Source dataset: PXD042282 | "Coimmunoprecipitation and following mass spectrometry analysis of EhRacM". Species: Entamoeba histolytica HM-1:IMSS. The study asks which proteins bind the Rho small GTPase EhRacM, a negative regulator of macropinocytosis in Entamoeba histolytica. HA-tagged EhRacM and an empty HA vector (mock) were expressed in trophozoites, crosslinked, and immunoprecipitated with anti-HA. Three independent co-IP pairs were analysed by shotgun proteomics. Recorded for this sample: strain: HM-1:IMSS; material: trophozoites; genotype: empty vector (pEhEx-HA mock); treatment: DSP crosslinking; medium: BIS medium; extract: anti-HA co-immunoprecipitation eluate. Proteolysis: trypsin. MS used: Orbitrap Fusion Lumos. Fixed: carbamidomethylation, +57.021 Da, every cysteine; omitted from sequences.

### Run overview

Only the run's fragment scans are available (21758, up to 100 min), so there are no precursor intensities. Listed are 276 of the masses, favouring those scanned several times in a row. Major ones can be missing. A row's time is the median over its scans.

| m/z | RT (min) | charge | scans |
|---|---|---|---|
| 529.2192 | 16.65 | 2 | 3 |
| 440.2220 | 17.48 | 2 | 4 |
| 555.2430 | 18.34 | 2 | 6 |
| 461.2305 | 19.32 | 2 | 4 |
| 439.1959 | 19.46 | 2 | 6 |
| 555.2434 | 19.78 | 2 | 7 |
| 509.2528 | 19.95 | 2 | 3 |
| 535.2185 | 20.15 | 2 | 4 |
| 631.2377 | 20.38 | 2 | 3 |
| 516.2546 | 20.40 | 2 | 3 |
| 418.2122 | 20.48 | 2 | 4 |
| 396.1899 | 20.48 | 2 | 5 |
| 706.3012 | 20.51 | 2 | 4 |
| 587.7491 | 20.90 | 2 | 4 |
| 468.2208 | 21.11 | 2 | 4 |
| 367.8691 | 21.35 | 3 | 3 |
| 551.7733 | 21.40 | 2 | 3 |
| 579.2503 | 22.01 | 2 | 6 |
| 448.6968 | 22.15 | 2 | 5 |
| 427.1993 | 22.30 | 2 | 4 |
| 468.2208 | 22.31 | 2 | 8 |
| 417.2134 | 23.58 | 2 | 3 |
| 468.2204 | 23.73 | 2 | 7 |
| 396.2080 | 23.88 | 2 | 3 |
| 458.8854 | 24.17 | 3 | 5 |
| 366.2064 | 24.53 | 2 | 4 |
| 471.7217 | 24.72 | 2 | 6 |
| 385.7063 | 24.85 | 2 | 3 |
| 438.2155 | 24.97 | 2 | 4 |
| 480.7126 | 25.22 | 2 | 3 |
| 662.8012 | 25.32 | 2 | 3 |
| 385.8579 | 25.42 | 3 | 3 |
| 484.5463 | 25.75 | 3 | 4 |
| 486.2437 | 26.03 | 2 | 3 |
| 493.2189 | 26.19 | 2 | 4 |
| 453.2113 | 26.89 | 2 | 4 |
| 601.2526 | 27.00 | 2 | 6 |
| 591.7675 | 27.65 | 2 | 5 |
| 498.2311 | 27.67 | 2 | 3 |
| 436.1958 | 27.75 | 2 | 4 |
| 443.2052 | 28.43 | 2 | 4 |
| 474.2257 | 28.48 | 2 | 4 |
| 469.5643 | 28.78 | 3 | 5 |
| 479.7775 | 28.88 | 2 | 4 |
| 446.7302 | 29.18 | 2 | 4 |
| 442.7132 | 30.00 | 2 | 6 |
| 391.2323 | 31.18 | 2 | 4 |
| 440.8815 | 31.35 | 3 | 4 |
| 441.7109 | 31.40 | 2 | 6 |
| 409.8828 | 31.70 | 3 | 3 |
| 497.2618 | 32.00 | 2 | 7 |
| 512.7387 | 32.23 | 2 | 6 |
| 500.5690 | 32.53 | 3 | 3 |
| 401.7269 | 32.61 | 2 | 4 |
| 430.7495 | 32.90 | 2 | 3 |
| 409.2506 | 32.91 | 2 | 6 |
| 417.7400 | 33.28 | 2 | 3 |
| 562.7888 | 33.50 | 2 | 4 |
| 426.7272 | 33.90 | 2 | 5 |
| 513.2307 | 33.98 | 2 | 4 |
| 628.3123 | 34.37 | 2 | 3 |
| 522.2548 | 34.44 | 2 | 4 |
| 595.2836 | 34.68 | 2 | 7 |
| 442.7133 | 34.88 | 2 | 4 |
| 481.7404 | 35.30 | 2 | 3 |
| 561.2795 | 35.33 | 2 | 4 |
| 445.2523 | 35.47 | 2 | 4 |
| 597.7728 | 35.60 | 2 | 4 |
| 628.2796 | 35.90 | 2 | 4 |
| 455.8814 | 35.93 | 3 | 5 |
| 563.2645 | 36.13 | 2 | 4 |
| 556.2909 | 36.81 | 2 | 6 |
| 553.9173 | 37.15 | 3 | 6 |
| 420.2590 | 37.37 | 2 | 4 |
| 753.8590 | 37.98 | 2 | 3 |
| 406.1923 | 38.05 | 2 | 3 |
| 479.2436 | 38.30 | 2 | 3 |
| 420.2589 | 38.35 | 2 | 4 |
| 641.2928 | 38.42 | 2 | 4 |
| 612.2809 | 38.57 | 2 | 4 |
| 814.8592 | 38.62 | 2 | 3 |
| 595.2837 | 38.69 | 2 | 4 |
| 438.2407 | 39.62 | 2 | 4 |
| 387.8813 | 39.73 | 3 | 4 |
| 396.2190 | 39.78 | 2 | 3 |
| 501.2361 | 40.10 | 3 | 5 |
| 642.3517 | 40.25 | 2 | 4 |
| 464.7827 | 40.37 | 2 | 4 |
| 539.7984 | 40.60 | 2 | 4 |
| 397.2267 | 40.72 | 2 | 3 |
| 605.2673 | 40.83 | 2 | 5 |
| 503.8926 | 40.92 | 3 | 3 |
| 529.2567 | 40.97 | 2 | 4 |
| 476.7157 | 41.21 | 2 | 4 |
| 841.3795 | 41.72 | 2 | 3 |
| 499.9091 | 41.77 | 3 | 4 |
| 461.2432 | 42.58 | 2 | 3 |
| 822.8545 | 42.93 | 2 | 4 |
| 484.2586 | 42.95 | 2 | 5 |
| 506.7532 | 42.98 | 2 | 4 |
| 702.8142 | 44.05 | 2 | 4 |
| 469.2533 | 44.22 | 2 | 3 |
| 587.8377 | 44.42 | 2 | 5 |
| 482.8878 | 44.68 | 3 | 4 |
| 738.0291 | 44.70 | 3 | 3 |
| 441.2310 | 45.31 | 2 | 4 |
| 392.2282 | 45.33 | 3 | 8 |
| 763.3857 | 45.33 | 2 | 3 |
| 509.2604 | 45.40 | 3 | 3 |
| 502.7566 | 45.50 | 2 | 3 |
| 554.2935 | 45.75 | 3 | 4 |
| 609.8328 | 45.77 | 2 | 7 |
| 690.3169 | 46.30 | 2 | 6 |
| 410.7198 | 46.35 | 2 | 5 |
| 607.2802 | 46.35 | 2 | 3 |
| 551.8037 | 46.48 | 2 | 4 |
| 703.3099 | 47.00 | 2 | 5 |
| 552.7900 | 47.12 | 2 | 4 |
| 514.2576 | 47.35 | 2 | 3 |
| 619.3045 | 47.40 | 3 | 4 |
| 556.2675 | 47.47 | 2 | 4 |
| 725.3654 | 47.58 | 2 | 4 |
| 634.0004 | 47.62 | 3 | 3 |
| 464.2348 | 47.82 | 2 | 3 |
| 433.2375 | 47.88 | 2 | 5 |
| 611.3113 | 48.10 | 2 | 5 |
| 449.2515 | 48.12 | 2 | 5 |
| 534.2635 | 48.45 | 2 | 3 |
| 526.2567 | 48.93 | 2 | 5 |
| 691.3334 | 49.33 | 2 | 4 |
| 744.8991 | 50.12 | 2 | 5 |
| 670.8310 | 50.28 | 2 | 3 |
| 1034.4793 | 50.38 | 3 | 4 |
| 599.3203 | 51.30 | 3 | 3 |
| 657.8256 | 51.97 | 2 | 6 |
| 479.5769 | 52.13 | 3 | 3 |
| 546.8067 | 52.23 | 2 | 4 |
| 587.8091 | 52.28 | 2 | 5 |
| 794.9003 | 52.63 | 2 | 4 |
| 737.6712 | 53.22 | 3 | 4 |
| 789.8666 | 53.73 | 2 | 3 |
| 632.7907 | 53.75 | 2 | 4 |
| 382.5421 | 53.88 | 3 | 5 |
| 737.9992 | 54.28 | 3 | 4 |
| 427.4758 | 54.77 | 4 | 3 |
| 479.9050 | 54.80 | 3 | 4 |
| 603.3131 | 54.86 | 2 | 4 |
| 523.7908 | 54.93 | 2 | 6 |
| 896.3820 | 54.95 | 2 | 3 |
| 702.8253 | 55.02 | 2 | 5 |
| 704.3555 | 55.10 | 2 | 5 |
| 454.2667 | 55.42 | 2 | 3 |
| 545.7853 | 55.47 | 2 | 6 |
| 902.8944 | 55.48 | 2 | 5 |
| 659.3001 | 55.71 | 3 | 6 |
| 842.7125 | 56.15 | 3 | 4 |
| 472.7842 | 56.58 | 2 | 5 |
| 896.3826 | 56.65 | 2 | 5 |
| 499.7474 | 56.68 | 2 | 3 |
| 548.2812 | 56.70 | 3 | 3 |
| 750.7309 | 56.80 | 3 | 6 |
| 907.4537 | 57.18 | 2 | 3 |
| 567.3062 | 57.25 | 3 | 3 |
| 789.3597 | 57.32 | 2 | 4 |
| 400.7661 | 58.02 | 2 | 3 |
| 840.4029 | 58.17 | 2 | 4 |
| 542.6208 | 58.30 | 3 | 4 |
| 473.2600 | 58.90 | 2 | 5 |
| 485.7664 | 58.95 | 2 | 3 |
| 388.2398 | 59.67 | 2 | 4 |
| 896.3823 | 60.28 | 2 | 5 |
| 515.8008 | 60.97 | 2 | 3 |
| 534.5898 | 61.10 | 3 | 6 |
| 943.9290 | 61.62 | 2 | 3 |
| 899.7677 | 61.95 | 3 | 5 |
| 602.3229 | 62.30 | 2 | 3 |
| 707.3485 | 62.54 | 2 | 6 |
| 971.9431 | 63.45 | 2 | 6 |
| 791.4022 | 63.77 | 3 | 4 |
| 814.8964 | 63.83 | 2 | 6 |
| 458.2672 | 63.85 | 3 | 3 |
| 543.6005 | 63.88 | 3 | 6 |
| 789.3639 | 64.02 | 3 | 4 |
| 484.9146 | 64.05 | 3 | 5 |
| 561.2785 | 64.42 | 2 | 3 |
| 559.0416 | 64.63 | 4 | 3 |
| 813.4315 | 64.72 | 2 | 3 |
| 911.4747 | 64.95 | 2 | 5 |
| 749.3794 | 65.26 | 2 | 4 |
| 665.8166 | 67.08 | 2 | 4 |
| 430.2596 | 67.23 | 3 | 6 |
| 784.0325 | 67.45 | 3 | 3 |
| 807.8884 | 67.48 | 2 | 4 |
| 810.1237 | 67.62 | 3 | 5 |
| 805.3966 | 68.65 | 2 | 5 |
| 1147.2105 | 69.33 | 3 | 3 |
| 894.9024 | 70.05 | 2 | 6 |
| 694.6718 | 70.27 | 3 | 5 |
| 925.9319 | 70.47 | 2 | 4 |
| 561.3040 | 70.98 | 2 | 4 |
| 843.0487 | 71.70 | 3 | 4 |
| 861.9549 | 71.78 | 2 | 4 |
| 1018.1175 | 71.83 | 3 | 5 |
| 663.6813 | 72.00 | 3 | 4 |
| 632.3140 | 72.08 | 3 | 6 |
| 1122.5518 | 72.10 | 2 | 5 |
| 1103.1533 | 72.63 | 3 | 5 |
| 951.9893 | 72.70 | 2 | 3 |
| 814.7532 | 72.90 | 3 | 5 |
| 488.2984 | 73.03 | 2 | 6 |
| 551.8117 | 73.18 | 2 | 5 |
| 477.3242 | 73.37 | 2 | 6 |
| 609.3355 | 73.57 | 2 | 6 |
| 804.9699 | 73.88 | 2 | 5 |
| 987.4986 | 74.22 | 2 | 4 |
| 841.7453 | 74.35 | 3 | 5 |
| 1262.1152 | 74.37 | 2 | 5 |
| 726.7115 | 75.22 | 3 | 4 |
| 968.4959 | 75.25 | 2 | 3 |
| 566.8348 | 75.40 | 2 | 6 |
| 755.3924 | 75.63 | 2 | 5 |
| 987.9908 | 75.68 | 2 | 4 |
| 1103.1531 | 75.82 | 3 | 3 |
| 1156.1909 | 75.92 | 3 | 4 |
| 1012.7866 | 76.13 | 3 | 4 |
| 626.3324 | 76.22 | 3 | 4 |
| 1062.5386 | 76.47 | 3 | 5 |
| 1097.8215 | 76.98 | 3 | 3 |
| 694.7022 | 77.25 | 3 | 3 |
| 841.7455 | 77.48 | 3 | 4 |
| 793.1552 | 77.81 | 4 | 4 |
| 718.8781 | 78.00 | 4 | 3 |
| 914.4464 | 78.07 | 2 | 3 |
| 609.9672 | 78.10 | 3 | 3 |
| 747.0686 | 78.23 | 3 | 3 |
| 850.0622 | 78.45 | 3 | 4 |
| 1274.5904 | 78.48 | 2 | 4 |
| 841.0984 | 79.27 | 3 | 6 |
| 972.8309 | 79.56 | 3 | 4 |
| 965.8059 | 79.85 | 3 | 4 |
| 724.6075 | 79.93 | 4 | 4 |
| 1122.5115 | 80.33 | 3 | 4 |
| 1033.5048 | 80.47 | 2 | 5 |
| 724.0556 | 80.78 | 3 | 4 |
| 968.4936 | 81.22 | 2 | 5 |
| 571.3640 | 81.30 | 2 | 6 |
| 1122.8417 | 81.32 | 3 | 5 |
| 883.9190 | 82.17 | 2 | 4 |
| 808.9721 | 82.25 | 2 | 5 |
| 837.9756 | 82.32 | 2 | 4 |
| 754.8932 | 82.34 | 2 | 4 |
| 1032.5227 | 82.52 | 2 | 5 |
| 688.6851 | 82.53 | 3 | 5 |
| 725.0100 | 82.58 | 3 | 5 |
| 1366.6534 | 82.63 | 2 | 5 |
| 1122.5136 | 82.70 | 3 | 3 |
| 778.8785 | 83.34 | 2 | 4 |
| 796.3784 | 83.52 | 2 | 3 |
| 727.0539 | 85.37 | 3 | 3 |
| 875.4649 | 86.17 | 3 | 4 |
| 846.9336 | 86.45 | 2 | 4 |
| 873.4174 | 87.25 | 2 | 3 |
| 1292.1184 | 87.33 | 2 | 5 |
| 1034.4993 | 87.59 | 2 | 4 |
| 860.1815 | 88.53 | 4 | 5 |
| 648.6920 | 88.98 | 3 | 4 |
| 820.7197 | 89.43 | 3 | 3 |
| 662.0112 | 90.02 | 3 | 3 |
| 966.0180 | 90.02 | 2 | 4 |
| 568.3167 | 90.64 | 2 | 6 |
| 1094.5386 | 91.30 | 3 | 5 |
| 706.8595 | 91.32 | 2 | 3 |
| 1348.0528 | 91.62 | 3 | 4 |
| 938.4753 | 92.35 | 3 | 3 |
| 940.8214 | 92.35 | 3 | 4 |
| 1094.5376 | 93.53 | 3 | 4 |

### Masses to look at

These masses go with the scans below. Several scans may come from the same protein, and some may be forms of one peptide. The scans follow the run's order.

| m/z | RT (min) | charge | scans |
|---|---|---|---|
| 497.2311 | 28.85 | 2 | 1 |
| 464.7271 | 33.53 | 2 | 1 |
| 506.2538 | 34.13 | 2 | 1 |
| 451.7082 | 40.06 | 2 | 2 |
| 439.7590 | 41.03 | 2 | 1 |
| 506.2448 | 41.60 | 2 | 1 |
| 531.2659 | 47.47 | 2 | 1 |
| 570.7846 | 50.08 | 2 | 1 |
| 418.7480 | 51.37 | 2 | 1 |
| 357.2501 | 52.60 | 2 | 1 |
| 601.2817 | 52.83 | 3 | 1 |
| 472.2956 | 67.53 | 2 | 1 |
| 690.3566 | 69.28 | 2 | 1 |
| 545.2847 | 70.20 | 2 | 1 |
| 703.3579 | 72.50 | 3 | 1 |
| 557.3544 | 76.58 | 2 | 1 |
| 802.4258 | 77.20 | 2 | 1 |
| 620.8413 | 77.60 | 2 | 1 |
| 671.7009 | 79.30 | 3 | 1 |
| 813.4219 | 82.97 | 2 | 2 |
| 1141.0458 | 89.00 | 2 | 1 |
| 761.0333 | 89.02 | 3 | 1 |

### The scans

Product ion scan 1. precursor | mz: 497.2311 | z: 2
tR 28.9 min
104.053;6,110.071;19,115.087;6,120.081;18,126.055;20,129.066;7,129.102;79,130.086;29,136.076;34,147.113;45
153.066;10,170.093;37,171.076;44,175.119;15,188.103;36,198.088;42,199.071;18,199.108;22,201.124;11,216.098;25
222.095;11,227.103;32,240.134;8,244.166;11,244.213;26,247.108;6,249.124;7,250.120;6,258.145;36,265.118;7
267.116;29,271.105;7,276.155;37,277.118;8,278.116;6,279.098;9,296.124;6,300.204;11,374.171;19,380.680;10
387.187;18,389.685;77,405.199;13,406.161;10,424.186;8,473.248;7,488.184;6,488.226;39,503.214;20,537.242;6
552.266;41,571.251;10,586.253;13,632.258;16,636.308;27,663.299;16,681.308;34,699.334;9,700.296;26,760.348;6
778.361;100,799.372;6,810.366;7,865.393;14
Assignments:
imm. F: 120.081
y1-H2O: 129.102
y1-NH3: 130.086
y1: 147.113
a2: 188.103
b2-H2O: 198.088
b2-NH3: 199.071
PE-CO internal: 199.108
b2: 216.098
PE internal: 227.103
EF-CO internal: 249.124
y2-H2O: 258.145
y2: 276.155
EF internal: 277.118
b3-NH3: 296.124
PEF internal: 374.171
y6-H2O++: 380.680
y3-H2O: 387.187
y6++: 389.685
y3: 405.199
EFE internal: 406.161
b4-H2O: 424.186
precursor-H2O++: 488.226
PEFE internal: 503.214
y4: 552.266
b5-H2O: 571.251
PEFEE internal: 632.258
y5-H2O: 663.299
y5: 681.308
b6-H2O: 700.296
y6-H2O: 760.348
y6: 778.361
y7: 865.393
Likeliest peptide: QSPEFEEK
Confidence: 0.99
Protein: Ral GTPase-activating protein subunit alpha/beta N-terminal domain-containing protein (EHI_166480, C4M7F4)

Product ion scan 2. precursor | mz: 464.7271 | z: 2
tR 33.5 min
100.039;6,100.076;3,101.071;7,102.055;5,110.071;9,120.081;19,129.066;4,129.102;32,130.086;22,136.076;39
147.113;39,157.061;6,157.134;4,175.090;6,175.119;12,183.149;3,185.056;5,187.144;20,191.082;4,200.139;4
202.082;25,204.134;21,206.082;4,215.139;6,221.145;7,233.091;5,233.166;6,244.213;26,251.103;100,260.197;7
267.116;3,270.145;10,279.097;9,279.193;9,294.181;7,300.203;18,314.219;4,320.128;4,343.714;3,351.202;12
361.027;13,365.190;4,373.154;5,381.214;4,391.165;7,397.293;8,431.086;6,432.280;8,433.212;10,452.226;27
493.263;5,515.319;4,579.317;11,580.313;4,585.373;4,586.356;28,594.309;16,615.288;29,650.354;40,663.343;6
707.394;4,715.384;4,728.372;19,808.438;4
Assignments:
y1-H2O: 129.102
y1-NH3: 130.086
imm. Y: 136.076
y1: 147.113
a2: 251.103
y2: 260.197
b2: 279.097
AM[Oxidation]T internal: 320.128
AM[Oxidation]TA internal: 391.165
y4: 432.280
M[Oxidation]TAI internal: 433.212
y5-CH4SO: 515.319
y5: 579.317
y6-CH4SO: 586.356
y6: 650.354
Likeliest peptide: DYAM[Oxidation]TAIK
Confidence: 0.99
Protein: Ribonuclease, putative (EHI_169300, C4M247)

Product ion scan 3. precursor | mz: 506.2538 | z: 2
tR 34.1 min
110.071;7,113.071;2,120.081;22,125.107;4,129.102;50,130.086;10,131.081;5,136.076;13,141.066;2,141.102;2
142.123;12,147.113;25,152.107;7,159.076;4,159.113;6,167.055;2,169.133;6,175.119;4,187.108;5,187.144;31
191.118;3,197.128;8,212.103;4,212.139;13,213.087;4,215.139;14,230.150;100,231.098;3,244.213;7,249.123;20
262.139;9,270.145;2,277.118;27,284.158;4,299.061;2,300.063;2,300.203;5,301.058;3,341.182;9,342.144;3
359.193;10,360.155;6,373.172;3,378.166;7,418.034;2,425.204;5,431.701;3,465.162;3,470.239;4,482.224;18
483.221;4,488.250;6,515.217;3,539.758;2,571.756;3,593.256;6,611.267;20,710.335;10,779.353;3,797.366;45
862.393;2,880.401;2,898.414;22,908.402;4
Assignments:
y1-H2O: 129.102
y1-NH3: 130.086
imm. Y: 136.076
y1: 147.113
a2: 187.144
b2-H2O: 197.128
b2: 215.139
y2: 262.139
b3-H2O: 284.158
SVEG internal: 373.172
y3: 425.204
EGYD internal: 465.162
y4: 482.224
y5-H2O: 593.256
y5: 611.267
y6: 710.335
y7-H2O: 779.353
y7: 797.366
y8-H2O: 880.401
y8: 898.414
Likeliest peptide: LTSVEGYDK
Confidence: 0.99
Protein: Ral GTPase-activating protein subunit alpha/beta N-terminal domain-containing protein (EHI_166480, C4M7F4)

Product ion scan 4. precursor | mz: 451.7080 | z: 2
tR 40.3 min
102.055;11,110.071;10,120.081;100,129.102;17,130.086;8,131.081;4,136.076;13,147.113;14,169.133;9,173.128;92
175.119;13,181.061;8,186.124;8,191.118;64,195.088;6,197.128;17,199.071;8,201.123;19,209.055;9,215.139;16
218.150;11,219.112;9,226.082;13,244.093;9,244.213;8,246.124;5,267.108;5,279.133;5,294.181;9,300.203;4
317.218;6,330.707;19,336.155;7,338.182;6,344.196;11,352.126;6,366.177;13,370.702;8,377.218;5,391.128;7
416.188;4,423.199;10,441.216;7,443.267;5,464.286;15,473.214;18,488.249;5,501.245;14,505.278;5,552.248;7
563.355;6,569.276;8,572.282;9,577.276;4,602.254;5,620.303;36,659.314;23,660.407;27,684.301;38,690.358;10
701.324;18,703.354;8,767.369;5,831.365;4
Assignments:
imm. F: 120.081
y1-H2O: 129.102
y1-NH3: 130.086
y1: 147.113
a2: 191.118
b2: 219.112
y2: 294.181
y3-CH4SO: 377.218
DQM[Oxidation] internal: 391.128
y6++: 416.188
y3: 441.216
y4-CH4SO: 505.278
y4-NH3: 552.248
y4: 569.276
y5-CH4SO: 620.303
y5: 684.301
y6-CH4SO: 767.369
y6: 831.365
Likeliest peptide: AFDQM[Oxidation]FK
Confidence: 0.99
Protein: Tubulin gamma chain (G-TUB, P54401)

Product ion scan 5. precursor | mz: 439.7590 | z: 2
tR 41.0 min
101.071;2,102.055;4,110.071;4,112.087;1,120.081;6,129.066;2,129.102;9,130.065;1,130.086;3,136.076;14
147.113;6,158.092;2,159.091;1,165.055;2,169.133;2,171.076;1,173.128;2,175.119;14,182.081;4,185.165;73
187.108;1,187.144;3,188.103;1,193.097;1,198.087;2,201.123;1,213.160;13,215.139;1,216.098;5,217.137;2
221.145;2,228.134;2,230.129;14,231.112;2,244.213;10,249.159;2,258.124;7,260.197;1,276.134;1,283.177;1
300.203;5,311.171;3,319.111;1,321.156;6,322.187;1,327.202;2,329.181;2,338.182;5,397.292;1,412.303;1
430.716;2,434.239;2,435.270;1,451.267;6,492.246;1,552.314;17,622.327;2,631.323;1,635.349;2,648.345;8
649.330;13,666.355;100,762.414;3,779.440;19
Assignments:
imm. R-NH3: 112.087
imm. Y: 136.076
y1-NH3: 158.092
y1: 175.119
a2: 185.165
TL-CO internal: 187.144
NT-CO internal: 188.103
NT-H2O internal: 198.087
b2: 213.160
TL internal: 215.139
NT internal: 216.098
IN internal: 228.134
INT-H2O internal: 311.171
y2-NH3: 321.156
b3: 327.202
INT internal: 329.181
y2: 338.182
y3-NH3: 434.239
y3: 451.267
NTLY internal: 492.246
y4: 552.314
y5-H2O: 648.345
y5-NH3: 649.330
y5: 666.355
y6-NH3: 762.414
y6: 779.440
Likeliest peptide: VINTLYR
Confidence: 0.99
Protein: Ral GTPase-activating protein subunit alpha/beta N-terminal domain-containing protein (EHI_166480, C4M7F4)

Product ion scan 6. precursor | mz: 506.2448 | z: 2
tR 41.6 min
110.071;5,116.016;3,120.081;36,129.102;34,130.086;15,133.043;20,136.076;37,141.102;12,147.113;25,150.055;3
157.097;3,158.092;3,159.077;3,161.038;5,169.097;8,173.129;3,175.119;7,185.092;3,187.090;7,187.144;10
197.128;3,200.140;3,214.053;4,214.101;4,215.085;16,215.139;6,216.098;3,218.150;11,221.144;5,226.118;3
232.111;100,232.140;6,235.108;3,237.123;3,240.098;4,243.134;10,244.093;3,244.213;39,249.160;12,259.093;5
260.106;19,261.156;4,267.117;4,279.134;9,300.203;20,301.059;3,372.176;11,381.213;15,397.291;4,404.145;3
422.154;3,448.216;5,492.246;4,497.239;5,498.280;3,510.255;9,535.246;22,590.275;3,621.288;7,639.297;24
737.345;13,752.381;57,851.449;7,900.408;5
Assignments:
y1-H2O: 129.102
y1-NH3: 130.086
a1: 133.043
imm. Y: 136.076
y1: 147.113
y2-H2O: 200.140
IE-CO internal: 215.139
y2: 218.150
a2: 232.111
YA internal: 235.108
IE internal: 243.134
EE internal: 259.093
b2: 260.106
IEE internal: 372.176
y3: 381.213
EEY-H2O internal: 404.145
EEY internal: 422.154
y4-H2O: 492.246
precursor-H2O++: 497.239
y4: 510.255
y5-H2O: 621.288
y5: 639.297
y6: 752.381
y7: 851.449
Likeliest peptide: CVIEEYAK
Confidence: 0.99
Protein: Tubulin gamma chain (G-TUB, P54401)

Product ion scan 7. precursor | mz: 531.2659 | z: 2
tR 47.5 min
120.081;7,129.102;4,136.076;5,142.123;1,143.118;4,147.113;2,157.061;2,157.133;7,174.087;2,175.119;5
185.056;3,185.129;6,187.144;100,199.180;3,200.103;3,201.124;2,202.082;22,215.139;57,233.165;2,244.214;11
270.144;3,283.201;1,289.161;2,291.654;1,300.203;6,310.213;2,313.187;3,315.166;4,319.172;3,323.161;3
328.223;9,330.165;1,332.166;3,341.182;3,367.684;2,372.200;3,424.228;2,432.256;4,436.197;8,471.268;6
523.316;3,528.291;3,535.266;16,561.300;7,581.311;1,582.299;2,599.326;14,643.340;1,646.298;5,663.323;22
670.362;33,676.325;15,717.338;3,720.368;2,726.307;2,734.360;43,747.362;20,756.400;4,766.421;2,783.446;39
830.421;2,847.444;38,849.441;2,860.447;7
Assignments:
a2: 174.087
y1: 175.119
b2-NH3: 185.056
b2: 202.082
b3: 315.166
y3: 319.172
y4: 432.256
y5: 561.300
y6: 676.325
y7: 747.362
y8: 860.447
Likeliest peptide: SNLADEISGR
Confidence: 0.99
Protein: Ral GTPase-activating protein subunit alpha/beta N-terminal domain-containing protein (EHI_166480, C4M7F4)
Likely also present: TLLAQVM[Oxidation]NR/2 at m/z 531.29, with b2 215.139, y2 289.161, b3 328.223, y3 436.197, y4 535.266, y5 663.323, y6 734.360, y7 847.444

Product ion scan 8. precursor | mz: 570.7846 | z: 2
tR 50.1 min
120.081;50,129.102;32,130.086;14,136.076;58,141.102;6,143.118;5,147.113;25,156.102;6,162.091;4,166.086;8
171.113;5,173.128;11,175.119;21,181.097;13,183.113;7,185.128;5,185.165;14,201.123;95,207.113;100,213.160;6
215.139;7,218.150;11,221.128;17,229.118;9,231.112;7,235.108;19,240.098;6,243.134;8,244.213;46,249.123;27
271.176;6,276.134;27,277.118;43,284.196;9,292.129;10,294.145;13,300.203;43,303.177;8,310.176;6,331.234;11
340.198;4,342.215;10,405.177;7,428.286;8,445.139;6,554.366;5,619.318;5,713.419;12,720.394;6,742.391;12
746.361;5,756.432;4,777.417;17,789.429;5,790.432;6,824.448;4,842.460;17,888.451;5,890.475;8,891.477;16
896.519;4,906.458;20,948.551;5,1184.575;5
Assignments:
imm. F: 120.081
y1-H2O: 129.102
y1-NH3: 130.086
y1: 147.113
y2-NH3: 201.123
a2: 207.113
y2: 218.150
b2: 235.108
y3: 331.234
y7-CH4SO: 713.419
y6: 720.394
y7: 777.417
y8-CH4SO: 842.460
y8-H2O: 888.451
y8: 906.458
Likeliest peptide: SFEGM[Oxidation]EILAK
Confidence: 0.99
Protein: Ral GTPase-activating protein subunit alpha/beta N-terminal domain-containing protein (EHI_166480, C4M7F4)

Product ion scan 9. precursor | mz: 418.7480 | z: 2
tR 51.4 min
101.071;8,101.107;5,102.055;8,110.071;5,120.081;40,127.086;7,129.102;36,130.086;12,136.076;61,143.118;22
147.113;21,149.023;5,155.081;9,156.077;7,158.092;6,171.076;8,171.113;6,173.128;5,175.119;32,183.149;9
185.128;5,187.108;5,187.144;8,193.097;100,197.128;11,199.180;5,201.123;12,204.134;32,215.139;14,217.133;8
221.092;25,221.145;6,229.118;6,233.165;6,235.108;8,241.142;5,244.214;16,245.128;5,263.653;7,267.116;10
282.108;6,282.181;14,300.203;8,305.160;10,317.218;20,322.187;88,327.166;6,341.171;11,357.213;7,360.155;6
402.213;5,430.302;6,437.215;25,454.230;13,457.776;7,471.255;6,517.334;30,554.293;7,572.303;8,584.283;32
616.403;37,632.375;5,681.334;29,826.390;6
Assignments:
imm. K: 101.107
y1-H2O: 129.102
y1-NH3: 130.086
imm. Y: 136.076
y1: 147.113
y2-NH3: 187.108
a2: 193.097
y2: 204.134
b2: 221.092
y3: 317.218
y4: 430.302
y5: 517.334
y6: 616.403
Likeliest peptide: GYVSLIGK
Confidence: 0.99
Protein: Ral GTPase-activating protein subunit alpha/beta N-terminal domain-containing protein (EHI_166480, C4M7F4)
Likely also present: KVENTPFDFR/3 at m/z 418.22, with y1 175.119, y2 322.187, b3 357.213, y3 437.215, b4 471.255, b5 572.303, y4 584.283, y5 681.334

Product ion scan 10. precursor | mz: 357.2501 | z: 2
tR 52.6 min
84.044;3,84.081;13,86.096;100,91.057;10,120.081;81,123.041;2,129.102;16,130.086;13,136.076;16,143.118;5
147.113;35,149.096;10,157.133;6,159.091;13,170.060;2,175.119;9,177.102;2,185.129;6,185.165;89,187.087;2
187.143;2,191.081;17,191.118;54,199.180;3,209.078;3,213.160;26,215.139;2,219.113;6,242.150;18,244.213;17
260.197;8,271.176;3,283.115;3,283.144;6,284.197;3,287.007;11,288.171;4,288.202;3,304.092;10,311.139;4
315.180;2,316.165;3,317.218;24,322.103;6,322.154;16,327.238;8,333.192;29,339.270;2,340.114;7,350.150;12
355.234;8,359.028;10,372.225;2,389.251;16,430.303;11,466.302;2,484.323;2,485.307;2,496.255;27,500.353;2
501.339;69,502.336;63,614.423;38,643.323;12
Assignments:
imm. K-NH3: 84.081
imm. L/I: 86.096
y1-H2O: 129.102
y1-NH3: 130.086
y1: 147.113
LA-CO internal: 157.133
LA internal: 185.129
a2: 185.165
b2: 213.160
AIG internal: 242.150
y2: 260.197
b3: 284.197
y3: 317.218
LAIG internal: 355.234
y4: 430.303
y5: 501.339
y6: 614.423
Likeliest peptide: VLAIGLK
Confidence: 0.98
Protein: Ral GTPase-activating protein subunit alpha/beta N-terminal domain-containing protein (EHI_166480, C4M7F4)

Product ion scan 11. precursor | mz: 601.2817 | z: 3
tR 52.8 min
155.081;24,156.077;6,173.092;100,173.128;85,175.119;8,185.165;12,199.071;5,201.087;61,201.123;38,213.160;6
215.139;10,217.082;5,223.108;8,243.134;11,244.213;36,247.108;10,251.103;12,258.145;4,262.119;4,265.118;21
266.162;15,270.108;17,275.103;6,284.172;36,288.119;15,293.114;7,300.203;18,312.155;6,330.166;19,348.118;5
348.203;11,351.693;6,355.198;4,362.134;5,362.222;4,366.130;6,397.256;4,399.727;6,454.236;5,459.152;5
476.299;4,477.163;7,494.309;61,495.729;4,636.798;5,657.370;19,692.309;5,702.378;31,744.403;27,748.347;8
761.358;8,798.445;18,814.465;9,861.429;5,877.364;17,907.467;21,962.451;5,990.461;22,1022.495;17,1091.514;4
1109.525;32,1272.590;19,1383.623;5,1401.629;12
Assignments:
a2: 173.092
SI-CO internal: 173.128
ES-H2O internal: 199.071
b2: 201.087
SI internal: 201.123
IE-CO internal: 215.139
ES internal: 217.082
YS-CO internal: 223.108
IE internal: 243.134
YS internal: 251.103
EY-CO internal: 265.118
y2-H2O: 266.162
b3-H2O: 270.108
EY-H2O internal: 275.103
y2: 284.172
b3: 288.119
EY internal: 293.114
ESI-H2O internal: 312.155
ESI internal: 330.166
YSD-H2O internal: 348.118
PIH internal: 348.203
YSD internal: 366.130
y3: 397.256
y7++: 454.236
y4-H2O: 476.299
y4: 494.309
y10++: 636.798
y5: 657.370
y11-H2O++: 692.309
y6: 744.403
b8-H2O: 877.364
y7: 907.467
y8: 1022.495
y9-H2O: 1091.514
y9: 1109.525
y10: 1272.590
y11-H2O: 1383.623
y11: 1401.629
Likeliest peptide: AESIEYSDYSYPIHK
Confidence: 0.99
Protein: Tubulin gamma chain (G-TUB, P54401)

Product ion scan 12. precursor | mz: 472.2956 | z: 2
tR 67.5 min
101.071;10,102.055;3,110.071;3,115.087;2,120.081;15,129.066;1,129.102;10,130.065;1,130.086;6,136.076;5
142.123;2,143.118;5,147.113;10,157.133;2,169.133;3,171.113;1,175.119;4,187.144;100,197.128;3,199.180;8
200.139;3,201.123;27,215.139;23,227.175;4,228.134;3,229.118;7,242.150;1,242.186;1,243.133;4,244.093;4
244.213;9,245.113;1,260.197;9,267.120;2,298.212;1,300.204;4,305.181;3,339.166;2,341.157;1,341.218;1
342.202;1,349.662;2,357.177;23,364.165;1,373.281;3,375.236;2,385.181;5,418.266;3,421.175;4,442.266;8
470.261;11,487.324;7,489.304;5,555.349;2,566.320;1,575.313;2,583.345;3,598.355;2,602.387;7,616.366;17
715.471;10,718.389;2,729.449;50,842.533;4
Assignments:
imm. E: 102.055
y1-H2O: 129.102
y1-NH3: 130.086
y1: 147.113
a2: 187.144
b2-H2O: 197.128
LI-CO internal: 199.180
NI-CO internal: 200.139
b2: 215.139
LI internal: 227.175
NI internal: 228.134
y2-H2O: 242.186
IE internal: 243.133
EN internal: 244.093
y2: 260.197
IEN-H2O internal: 339.166
NIL internal: 341.218
IEN internal: 357.177
y3: 373.281
LIEN internal: 470.261
y4: 487.324
y5-H2O: 598.355
y5: 616.366
y6: 729.449
y7: 842.533
Likeliest peptide: TLIENILK
Confidence: 0.99
Protein: LIM zinc finger domain containing protein (EHI_111790, C4M577)

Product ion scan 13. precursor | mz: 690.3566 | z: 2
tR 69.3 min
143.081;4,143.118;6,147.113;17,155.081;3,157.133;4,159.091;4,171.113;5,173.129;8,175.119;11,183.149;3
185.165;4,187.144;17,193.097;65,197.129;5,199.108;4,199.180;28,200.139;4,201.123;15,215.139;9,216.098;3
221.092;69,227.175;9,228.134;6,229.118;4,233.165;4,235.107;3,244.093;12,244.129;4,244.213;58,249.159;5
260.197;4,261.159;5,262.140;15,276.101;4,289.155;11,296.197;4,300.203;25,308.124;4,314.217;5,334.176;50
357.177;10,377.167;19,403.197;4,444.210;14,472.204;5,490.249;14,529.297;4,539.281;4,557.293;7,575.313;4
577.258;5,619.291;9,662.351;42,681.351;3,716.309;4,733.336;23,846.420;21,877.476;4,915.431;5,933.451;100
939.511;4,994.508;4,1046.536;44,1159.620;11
Assignments:
y1: 147.113
IS-CO internal: 173.129
a2: 193.097
LI-CO internal: 199.180
LN-CO internal: 200.139
IS internal: 201.123
NE-CO internal: 216.098
b2: 221.092
LI internal: 227.175
LN internal: 228.134
ID internal: 229.118
NE internal: 244.093
y2-H2O: 244.129
y2: 262.140
b3: 334.176
LNE internal: 357.177
y3: 377.167
SLNE internal: 444.210
NEID internal: 472.204
y4: 490.249
y5: 619.291
precursor-H2O++: 681.351
y6-NH3: 716.309
y6: 733.336
y7: 846.420
y8: 933.451
y9: 1046.536
y10: 1159.620
Likeliest peptide: GYLISLNEIDDK
Confidence: 0.99
Protein: Ral GTPase-activating protein subunit alpha/beta N-terminal domain-containing protein (EHI_166480, C4M7F4)

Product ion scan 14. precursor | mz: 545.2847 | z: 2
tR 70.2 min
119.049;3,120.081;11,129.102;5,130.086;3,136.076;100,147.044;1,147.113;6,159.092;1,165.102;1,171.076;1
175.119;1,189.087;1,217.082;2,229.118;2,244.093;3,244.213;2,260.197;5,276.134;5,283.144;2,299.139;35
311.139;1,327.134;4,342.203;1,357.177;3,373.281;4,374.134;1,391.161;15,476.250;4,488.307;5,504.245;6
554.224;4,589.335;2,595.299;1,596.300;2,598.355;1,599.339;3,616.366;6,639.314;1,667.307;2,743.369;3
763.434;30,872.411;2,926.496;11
Assignments:
imm. F: 120.081
y1-H2O: 129.102
y1-NH3: 130.086
imm. Y: 136.076
y1: 147.113
DI internal: 229.118
QD internal: 244.093
y2: 260.197
FQ internal: 276.134
YF-CO internal: 283.144
a2: 299.139
YF internal: 311.139
b2: 327.134
DIL internal: 342.203
QDI internal: 357.177
y3: 373.281
FQD internal: 391.161
y4: 488.307
FQDI internal: 504.245
YFQD internal: 554.224
y5-H2O: 598.355
y5-NH3: 599.339
y5: 616.366
y6: 763.434
y7: 926.496
Likeliest peptide: YYFQDILK
Confidence: 0.99
Protein: Tubulin gamma chain (G-TUB, P54401)

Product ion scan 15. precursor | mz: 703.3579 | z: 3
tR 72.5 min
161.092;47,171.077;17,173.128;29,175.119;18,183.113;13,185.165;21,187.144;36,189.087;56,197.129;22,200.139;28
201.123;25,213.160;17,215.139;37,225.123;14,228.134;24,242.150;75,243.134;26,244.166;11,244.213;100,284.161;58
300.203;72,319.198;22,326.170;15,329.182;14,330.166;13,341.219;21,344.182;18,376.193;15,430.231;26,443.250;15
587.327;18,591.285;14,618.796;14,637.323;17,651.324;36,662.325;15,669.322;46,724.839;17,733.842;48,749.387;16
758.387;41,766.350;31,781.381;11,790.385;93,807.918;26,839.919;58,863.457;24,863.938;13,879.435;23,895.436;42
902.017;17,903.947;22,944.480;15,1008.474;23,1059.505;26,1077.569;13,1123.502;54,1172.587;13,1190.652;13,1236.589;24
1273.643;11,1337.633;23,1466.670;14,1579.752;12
Assignments:
a2: 161.092
b2-H2O: 171.077
SL-CO internal: 173.128
y1: 175.119
SL-H2O internal: 183.113
VL-CO internal: 185.165
TL-CO internal: 187.144
b2: 189.087
TL-H2O internal: 197.129
QV-CO internal: 200.139
SL internal: 201.123
VL internal: 213.160
TL internal: 215.139
LE-H2O internal: 225.123
QV internal: 228.134
LQ internal: 242.150
LE internal: 243.134
b3-H2O: 284.161
LET-H2O internal: 326.170
SLQ internal: 329.182
TLD internal: 330.166
LQV internal: 341.219
LET internal: 344.182
y3: 376.193
b4: 430.231
VLET internal: 443.250
y5-CH4SO: 587.327
y10++: 618.796
y11-CH4SO++: 637.323
y5: 651.324
y11++: 669.322
y12-H2O++: 724.839
y12++: 733.842
y13-CH4SO++: 758.387
y6: 766.350
y13-H2O++: 781.381
y13++: 790.385
y14-CH4SO++: 807.918
y14++: 839.919
y7: 879.435
y15-NH3++: 895.436
y15++: 903.947
y8-CH4SO: 944.480
y8: 1008.474
y9-CH4SO: 1059.505
y9: 1123.502
y10-CH4SO: 1172.587
y10: 1236.589
y11-CH4SO: 1273.643
y11: 1337.633
y12: 1466.670
y13: 1579.752
Likeliest peptide: TSLQVLETLDEIDKM[Oxidation]SNR
Confidence: 0.99
Protein: Ral GTPase-activating protein subunit alpha/beta N-terminal domain-containing protein (EHI_166480, C4M7F4)

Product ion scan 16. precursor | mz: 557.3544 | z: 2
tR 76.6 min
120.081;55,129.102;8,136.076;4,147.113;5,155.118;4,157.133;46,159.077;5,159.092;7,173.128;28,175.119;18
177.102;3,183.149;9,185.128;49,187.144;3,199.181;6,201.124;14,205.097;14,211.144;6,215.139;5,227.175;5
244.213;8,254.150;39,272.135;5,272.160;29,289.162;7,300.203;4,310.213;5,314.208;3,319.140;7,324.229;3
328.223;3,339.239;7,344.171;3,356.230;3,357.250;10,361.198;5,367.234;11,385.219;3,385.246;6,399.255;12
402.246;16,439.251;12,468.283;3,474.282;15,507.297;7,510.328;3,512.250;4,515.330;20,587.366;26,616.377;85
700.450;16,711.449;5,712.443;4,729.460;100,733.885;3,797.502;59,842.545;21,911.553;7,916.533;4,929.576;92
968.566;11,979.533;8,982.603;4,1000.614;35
Assignments:
a2: 157.133
AS internal: 159.077
SI-CO internal: 173.128
y1: 175.119
b2: 185.128
LT-CO internal: 187.144
IL-CO internal: 199.181
SI internal: 201.124
LT internal: 215.139
IL internal: 227.175
b3-H2O: 254.150
y2-NH3: 272.135
b3: 272.160
y2: 289.162
ILT-H2O internal: 310.213
SIL internal: 314.208
ILT internal: 328.223
y6-H2O++: 356.230
a4: 357.250
b4-H2O: 367.234
y3-NH3: 385.219
b4: 385.246
y3: 402.246
y4: 515.330
y5: 616.377
y6-H2O: 711.449
y6: 729.460
y7: 842.545
y8: 929.576
y9-H2O: 982.603
y9: 1000.614
Likeliest peptide: IASILTLINR
Confidence: 0.99
Protein: Ral GTPase-activating protein subunit alpha/beta N-terminal domain-containing protein (EHI_166480, C4M7F4)
Likely also present: FGNPLIIWR/2 at m/z 558.32, with b2 205.097, b3 319.140, y2 361.198, y3 474.282, y4 587.366, y5 700.450, y6 797.502, y8 968.566

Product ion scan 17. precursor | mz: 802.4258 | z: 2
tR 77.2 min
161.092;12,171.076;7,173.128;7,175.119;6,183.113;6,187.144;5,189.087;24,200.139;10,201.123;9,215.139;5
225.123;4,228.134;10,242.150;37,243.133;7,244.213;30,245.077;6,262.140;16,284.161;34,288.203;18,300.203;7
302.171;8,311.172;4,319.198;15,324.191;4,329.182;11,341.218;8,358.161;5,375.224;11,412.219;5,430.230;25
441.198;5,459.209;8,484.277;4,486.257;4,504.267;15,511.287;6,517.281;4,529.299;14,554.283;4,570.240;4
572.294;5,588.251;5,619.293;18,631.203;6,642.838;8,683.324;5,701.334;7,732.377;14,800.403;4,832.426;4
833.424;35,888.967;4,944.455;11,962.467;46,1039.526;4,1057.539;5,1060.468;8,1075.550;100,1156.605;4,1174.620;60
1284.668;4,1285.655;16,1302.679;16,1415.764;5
Compared with scan 15, the neutral mass is about 504.21 Da lighter. The peaks in common include scan 15's b2 and b4. Moved by the same mass: scan 15's y6 to 262.140 (y2 here), y7 to 375.224 (y3 here), y8 to 504.267 (y4 here), y9 to 619.293 (y5 here), y10 to 732.377 (y6 here).
Assignments:
a2: 161.092
b2-H2O: 171.076
SL-CO internal: 173.128
SL-H2O internal: 183.113
TL-CO internal: 187.144
b2: 189.087
QV-CO internal: 200.139
SL internal: 201.123
TL internal: 215.139
LE-H2O internal: 225.123
QV internal: 228.134
LQ internal: 242.150
LE internal: 243.133
DE internal: 245.077
y2: 262.140
b3-H2O: 284.161
b3: 302.171
SLQ-H2O internal: 311.172
SLQ internal: 329.182
LQV internal: 341.218
LDE internal: 358.161
y3: 375.224
b4-H2O: 412.219
b4: 430.230
ETLD internal: 459.209
y4-H2O: 486.257
y4: 504.267
b5-H2O: 511.287
b5: 529.299
y5: 619.293
y11-H2O++: 642.838
y6: 732.377
y7: 833.424
y8-H2O: 944.455
y8: 962.467
y9-H2O: 1057.539
y9: 1075.550
y10-H2O: 1156.605
y10: 1174.620
y11-H2O: 1284.668
y11-NH3: 1285.655
y11: 1302.679
y12: 1415.764
Likeliest peptide: TSLQVLETLDEIDK
Confidence: 0.99
Protein: Ral GTPase-activating protein subunit alpha/beta N-terminal domain-containing protein (EHI_166480, C4M7F4)

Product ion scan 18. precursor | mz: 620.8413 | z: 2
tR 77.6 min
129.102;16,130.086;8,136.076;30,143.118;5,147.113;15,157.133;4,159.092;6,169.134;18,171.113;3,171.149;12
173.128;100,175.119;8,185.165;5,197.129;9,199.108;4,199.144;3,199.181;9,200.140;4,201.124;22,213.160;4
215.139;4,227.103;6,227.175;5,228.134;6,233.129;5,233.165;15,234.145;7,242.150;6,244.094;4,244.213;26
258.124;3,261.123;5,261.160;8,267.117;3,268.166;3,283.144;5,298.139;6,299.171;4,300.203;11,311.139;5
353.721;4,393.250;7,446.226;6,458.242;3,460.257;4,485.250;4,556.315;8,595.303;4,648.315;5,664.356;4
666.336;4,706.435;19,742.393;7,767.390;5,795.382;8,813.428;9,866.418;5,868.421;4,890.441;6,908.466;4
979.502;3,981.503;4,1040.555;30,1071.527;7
Assignments:
y1-H2O: 129.102
y1-NH3: 130.086
imm. Y: 136.076
GL-CO internal: 143.118
y1: 147.113
imm. W: 159.092
GL internal: 171.113
a2: 173.128
b2: 201.124
GGL internal: 228.134
GLA internal: 242.150
AW internal: 258.124
YF-CO internal: 283.144
GGLA internal: 299.171
YF internal: 311.139
y3: 393.250
y4: 556.315
y5: 742.393
y6: 813.428
y9: 1040.555
Likeliest peptide: TVGGLAWYFVK
Confidence: 0.99
Protein: Ral GTPase-activating protein subunit alpha/beta N-terminal domain-containing protein (EHI_166480, C4M7F4)

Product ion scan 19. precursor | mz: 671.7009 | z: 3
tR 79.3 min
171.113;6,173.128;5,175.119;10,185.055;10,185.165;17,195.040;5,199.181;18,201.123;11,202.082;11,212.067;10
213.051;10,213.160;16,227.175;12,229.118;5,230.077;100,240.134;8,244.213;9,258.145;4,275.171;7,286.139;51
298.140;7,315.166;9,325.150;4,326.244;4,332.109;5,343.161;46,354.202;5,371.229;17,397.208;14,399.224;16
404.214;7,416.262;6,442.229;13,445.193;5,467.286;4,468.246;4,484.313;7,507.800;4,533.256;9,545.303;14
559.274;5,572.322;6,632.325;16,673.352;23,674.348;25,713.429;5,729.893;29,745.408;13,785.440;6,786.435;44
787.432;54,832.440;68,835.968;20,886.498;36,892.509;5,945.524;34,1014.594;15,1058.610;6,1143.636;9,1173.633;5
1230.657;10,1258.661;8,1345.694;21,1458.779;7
Assignments:
LS-CO internal: 173.128
y1: 175.119
LV-CO internal: 185.165
IL-CO internal: 199.181
LS internal: 201.123
a2: 202.082
b2-H2O: 212.067
b2-NH3: 213.051
LV internal: 213.160
IL internal: 227.175
b2: 230.077
EK-H2O internal: 240.134
EK internal: 258.145
a3: 315.166
b3-H2O: 325.150
LVI internal: 326.244
SDE internal: 332.109
b3: 343.161
y3: 416.262
b4: 442.229
LSDE internal: 445.193
y8++: 507.800
y4: 545.303
y9++: 572.322
y11++: 673.352
y5: 674.348
y12++: 729.893
y13++: 786.435
y6: 787.432
y14++: 835.968
y7: 886.498
y15++: 892.509
y8: 1014.594
y9: 1143.636
y10: 1258.661
y11: 1345.694
y12: 1458.779
Likeliest peptide: DNLVILSDEKVLEELQR
Confidence: 0.99
Protein: Ral GTPase-activating protein subunit alpha/beta N-terminal domain-containing protein (EHI_166480, C4M7F4)
Likely also present: LGDLLSIVEEGAK/2 at m/z 672.37, with b2 171.113, y3 275.171, b3 286.139, b4 399.224, y4 404.214, y5 533.256, y6 632.325, y7 745.408, y8 832.440, y9 945.524, y10 1058.610, y11 1173.633, y12 1230.657

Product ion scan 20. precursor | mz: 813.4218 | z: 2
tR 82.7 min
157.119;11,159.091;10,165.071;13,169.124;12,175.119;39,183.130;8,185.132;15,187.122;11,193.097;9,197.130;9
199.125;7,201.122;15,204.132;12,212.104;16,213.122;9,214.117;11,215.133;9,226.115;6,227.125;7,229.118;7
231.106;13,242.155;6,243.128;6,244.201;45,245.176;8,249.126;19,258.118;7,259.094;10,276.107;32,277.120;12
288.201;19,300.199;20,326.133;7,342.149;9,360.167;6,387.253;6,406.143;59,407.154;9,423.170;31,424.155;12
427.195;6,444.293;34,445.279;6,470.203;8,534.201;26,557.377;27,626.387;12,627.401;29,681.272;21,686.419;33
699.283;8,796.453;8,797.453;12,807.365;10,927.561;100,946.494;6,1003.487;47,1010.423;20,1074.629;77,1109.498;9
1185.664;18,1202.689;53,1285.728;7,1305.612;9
Assignments:
y1: 175.119
a2: 249.126
b2: 277.120
y2: 288.201
b3-H2O: 406.143
FM[Oxidation]Q internal: 423.170
b3: 424.155
y4: 444.293
b4-H2O: 534.201
y5: 557.377
b5-H2O: 681.272
y6: 686.419
b5: 699.283
y7-NH3: 797.453
y8: 927.561
y9: 1074.629
y10-NH3: 1185.664
y10: 1202.689
y11-CH4SO: 1285.728
Likeliest peptide: EFM[Oxidation]QFIQELGVIR
Confidence: 0.99
Protein: Ral GTPase-activating protein subunit alpha/beta N-terminal domain-containing protein (EHI_166480, C4M7F4)

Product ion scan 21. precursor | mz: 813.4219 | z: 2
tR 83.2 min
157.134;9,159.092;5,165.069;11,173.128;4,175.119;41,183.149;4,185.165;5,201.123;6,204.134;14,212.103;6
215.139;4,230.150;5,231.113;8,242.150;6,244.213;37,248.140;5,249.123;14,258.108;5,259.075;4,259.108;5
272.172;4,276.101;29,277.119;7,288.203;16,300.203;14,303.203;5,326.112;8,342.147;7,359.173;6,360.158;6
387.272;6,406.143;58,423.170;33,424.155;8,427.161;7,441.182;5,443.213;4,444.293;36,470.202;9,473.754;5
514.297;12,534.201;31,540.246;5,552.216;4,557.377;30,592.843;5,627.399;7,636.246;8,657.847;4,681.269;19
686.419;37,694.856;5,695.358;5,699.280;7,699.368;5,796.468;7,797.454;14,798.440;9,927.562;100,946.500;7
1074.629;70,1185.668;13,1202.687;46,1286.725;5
The same precursor as scan 20. Recurring here: scan 20's y1, y2, y4, y5, y6, y8, y9 and y10.
Assignments:
y1: 175.119
IQ internal: 242.150
a2: 249.123
QE internal: 258.108
b2-H2O: 259.108
M[Oxidation]Q internal: 276.101
b2: 277.119
y2: 288.203
b3-CH4SO: 360.158
y3: 387.272
b3-H2O: 406.143
FM[Oxidation]Q internal: 423.170
b3: 424.155
y4: 444.293
b4-H2O: 534.201
b4: 552.216
y5: 557.377
y10-H2O++: 592.843
b5-H2O: 681.269
y6: 686.419
b5: 699.280
y7-H2O: 796.468
y7-NH3: 797.454
y8: 927.562
y9: 1074.629
y10-NH3: 1185.668
y10: 1202.687
Likeliest peptide: EFM[Oxidation]QFIQELGVIR
Confidence: 0.99
Protein: Ral GTPase-activating protein subunit alpha/beta N-terminal domain-containing protein (EHI_166480, C4M7F4)

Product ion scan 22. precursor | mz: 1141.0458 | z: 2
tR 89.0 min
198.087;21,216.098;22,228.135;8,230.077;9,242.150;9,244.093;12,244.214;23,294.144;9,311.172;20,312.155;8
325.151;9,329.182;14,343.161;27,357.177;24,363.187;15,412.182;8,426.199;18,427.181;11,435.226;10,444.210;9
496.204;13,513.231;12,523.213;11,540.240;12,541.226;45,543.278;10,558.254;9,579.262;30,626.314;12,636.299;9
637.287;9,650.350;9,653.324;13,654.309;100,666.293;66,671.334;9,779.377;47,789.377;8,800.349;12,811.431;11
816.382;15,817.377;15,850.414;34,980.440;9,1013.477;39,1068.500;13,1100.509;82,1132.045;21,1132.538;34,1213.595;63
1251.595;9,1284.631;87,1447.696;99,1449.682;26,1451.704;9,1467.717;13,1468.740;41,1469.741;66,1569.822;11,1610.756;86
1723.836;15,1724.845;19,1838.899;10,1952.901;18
Assignments:
b2-H2O: 198.087
b2: 216.098
NL internal: 228.135
DN internal: 230.077
b3-H2O: 311.172
b3-NH3: 312.155
b3: 329.182
LDN internal: 343.161
y3: 363.187
b4-H2O: 426.199
b4-NH3: 427.181
YALS internal: 435.226
b4: 444.210
b5-H2O: 540.240
b5-NH3: 541.226
b5: 558.254
y5: 579.262
b6-H2O: 653.324
b6-NH3: 654.309
y6: 666.293
b6: 671.334
y7: 779.377
b7-H2O: 816.382
b7-NH3: 817.377
y8: 850.414
b8-NH3: 980.440
y9: 1013.477
b9: 1068.500
y10: 1100.509
precursor-H2O++: 1132.045
precursor-NH3++: 1132.538
y11: 1213.595
b11-NH3: 1251.595
y12: 1284.631
y13: 1447.696
y14: 1610.756
y15: 1723.836
y15 13C: 1724.845
y17: 1952.901
Likeliest peptide: QSLDNLYYALSYALSSESEK
Confidence: 0.99
Protein: Ral GTPase-activating protein subunit alpha/beta N-terminal domain-containing protein (EHI_166480, C4M7F4)

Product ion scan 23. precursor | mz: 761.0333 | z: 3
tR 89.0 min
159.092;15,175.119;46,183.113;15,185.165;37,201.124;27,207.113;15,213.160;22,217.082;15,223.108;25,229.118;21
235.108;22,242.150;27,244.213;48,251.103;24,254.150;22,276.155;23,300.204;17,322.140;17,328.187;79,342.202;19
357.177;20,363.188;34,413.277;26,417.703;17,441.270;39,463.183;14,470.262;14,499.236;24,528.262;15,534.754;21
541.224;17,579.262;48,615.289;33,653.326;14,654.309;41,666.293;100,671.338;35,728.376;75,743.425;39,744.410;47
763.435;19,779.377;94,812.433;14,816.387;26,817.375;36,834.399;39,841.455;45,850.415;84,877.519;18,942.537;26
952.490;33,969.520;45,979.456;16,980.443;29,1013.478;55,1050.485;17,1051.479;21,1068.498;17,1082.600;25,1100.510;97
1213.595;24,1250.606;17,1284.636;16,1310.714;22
Same neutral mass as scan 22, in a different charge state and at about the same time. Shared peaks include that scan's y5, y6, y7, y8, y9, y10, y11 and y12.
Assignments:
SL-H2O internal: 183.113
SL internal: 201.124
YA-CO internal: 207.113
SE internal: 217.082
SY-CO internal: 223.108
LD internal: 229.118
YA internal: 235.108
SY internal: 251.103
y2: 276.155
SYA internal: 322.140
y3: 363.188
b5-NH3: 541.224
y5: 579.262
b6-H2O: 653.326
b6-NH3: 654.309
y6: 666.293
b6: 671.338
y7: 779.377
b7-H2O: 816.387
b7-NH3: 817.375
b7: 834.399
y8: 850.415
b8-H2O: 979.456
b8-NH3: 980.443
y9: 1013.478
b9-H2O: 1050.485
b9-NH3: 1051.479
b9: 1068.498
y10: 1100.510
y11: 1213.595
b11-H2O: 1250.606
y12: 1284.636
Likeliest peptide: QSLDNLYYALSYALSSESEK
Confidence: 0.99
Protein: Ral GTPase-activating protein subunit alpha/beta N-terminal domain-containing protein (EHI_166480, C4M7F4)

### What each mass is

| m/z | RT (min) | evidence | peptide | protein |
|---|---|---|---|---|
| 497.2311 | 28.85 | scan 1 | QSPEFEEK | Ral GTPase-activating protein subunit alpha/beta N-terminal domain-containing protein (C4M7F4) |
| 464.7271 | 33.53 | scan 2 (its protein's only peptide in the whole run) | DYAM[Oxidation]TAIK | Ribonuclease, putative (C4M247) (rests on one peptide) |
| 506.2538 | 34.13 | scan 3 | LTSVEGYDK | Ral GTPase-activating protein subunit alpha/beta N-terminal domain-containing protein (C4M7F4) |
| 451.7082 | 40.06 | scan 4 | AFDQM[Oxidation]FK | G-TUB |
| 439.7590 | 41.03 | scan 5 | VINTLYR | Ral GTPase-activating protein subunit alpha/beta N-terminal domain-containing protein (C4M7F4) |
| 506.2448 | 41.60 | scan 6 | CVIEEYAK | G-TUB |
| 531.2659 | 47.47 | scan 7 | SNLADEISGR | Ral GTPase-activating protein subunit alpha/beta N-terminal domain-containing protein (C4M7F4) |
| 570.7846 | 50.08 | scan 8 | SFEGM[Oxidation]EILAK | Ral GTPase-activating protein subunit alpha/beta N-terminal domain-containing protein (C4M7F4) |
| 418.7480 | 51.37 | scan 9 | GYVSLIGK | Ral GTPase-activating protein subunit alpha/beta N-terminal domain-containing protein (C4M7F4) |
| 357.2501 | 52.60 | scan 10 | VLAIGLK | Ral GTPase-activating protein subunit alpha/beta N-terminal domain-containing protein (C4M7F4) |
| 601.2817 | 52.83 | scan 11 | AESIEYSDYSYPIHK | G-TUB |
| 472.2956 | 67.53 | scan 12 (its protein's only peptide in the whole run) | TLIENILK | LIM zinc finger domain containing protein (C4M577) (rests on one peptide) |
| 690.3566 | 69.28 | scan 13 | GYLISLNEIDDK | Ral GTPase-activating protein subunit alpha/beta N-terminal domain-containing protein (C4M7F4) |
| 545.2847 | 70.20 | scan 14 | YYFQDILK | G-TUB |
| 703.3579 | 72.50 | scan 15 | TSLQVLETLDEIDKM[Oxidation]SNR | Ral GTPase-activating protein subunit alpha/beta N-terminal domain-containing protein (C4M7F4) |
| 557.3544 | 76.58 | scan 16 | IASILTLINR | Ral GTPase-activating protein subunit alpha/beta N-terminal domain-containing protein (C4M7F4) |
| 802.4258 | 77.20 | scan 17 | TSLQVLETLDEIDK | Ral GTPase-activating protein subunit alpha/beta N-terminal domain-containing protein (C4M7F4) |
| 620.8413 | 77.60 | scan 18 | TVGGLAWYFVK | Ral GTPase-activating protein subunit alpha/beta N-terminal domain-containing protein (C4M7F4) |
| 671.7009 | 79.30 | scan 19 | DNLVILSDEKVLEELQR | Ral GTPase-activating protein subunit alpha/beta N-terminal domain-containing protein (C4M7F4) |
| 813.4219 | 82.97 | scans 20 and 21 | EFM[Oxidation]QFIQELGVIR | Ral GTPase-activating protein subunit alpha/beta N-terminal domain-containing protein (C4M7F4) |
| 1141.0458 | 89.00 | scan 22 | QSLDNLYYALSYALSSESEK | Ral GTPase-activating protein subunit alpha/beta N-terminal domain-containing protein (C4M7F4) |
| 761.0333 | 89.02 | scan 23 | QSLDNLYYALSYALSSESEK | Ral GTPase-activating protein subunit alpha/beta N-terminal domain-containing protein (C4M7F4) |

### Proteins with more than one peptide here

- Scans 1, 3, 5, 7, 8, 9, 10, 13, 15, 16, 17, 18, 19, 20, 21, 22 and 23: 15 peptides of Ral GTPase-activating protein subunit alpha/beta N-terminal domain-containing protein (EHI_166480, C4M7F4). These scans cover residues 194-210, 379-423, 469-476, 500-509, 536-546, 644-652, 761-772, 790-806, 877-894 and 911-923 of its 1150 residues.
- Scans 4, 6, 11 and 14: 4 peptides of Tubulin gamma chain (G-TUB, P54401). These scans cover residues 376-390 and 418-440 of its 452 residues.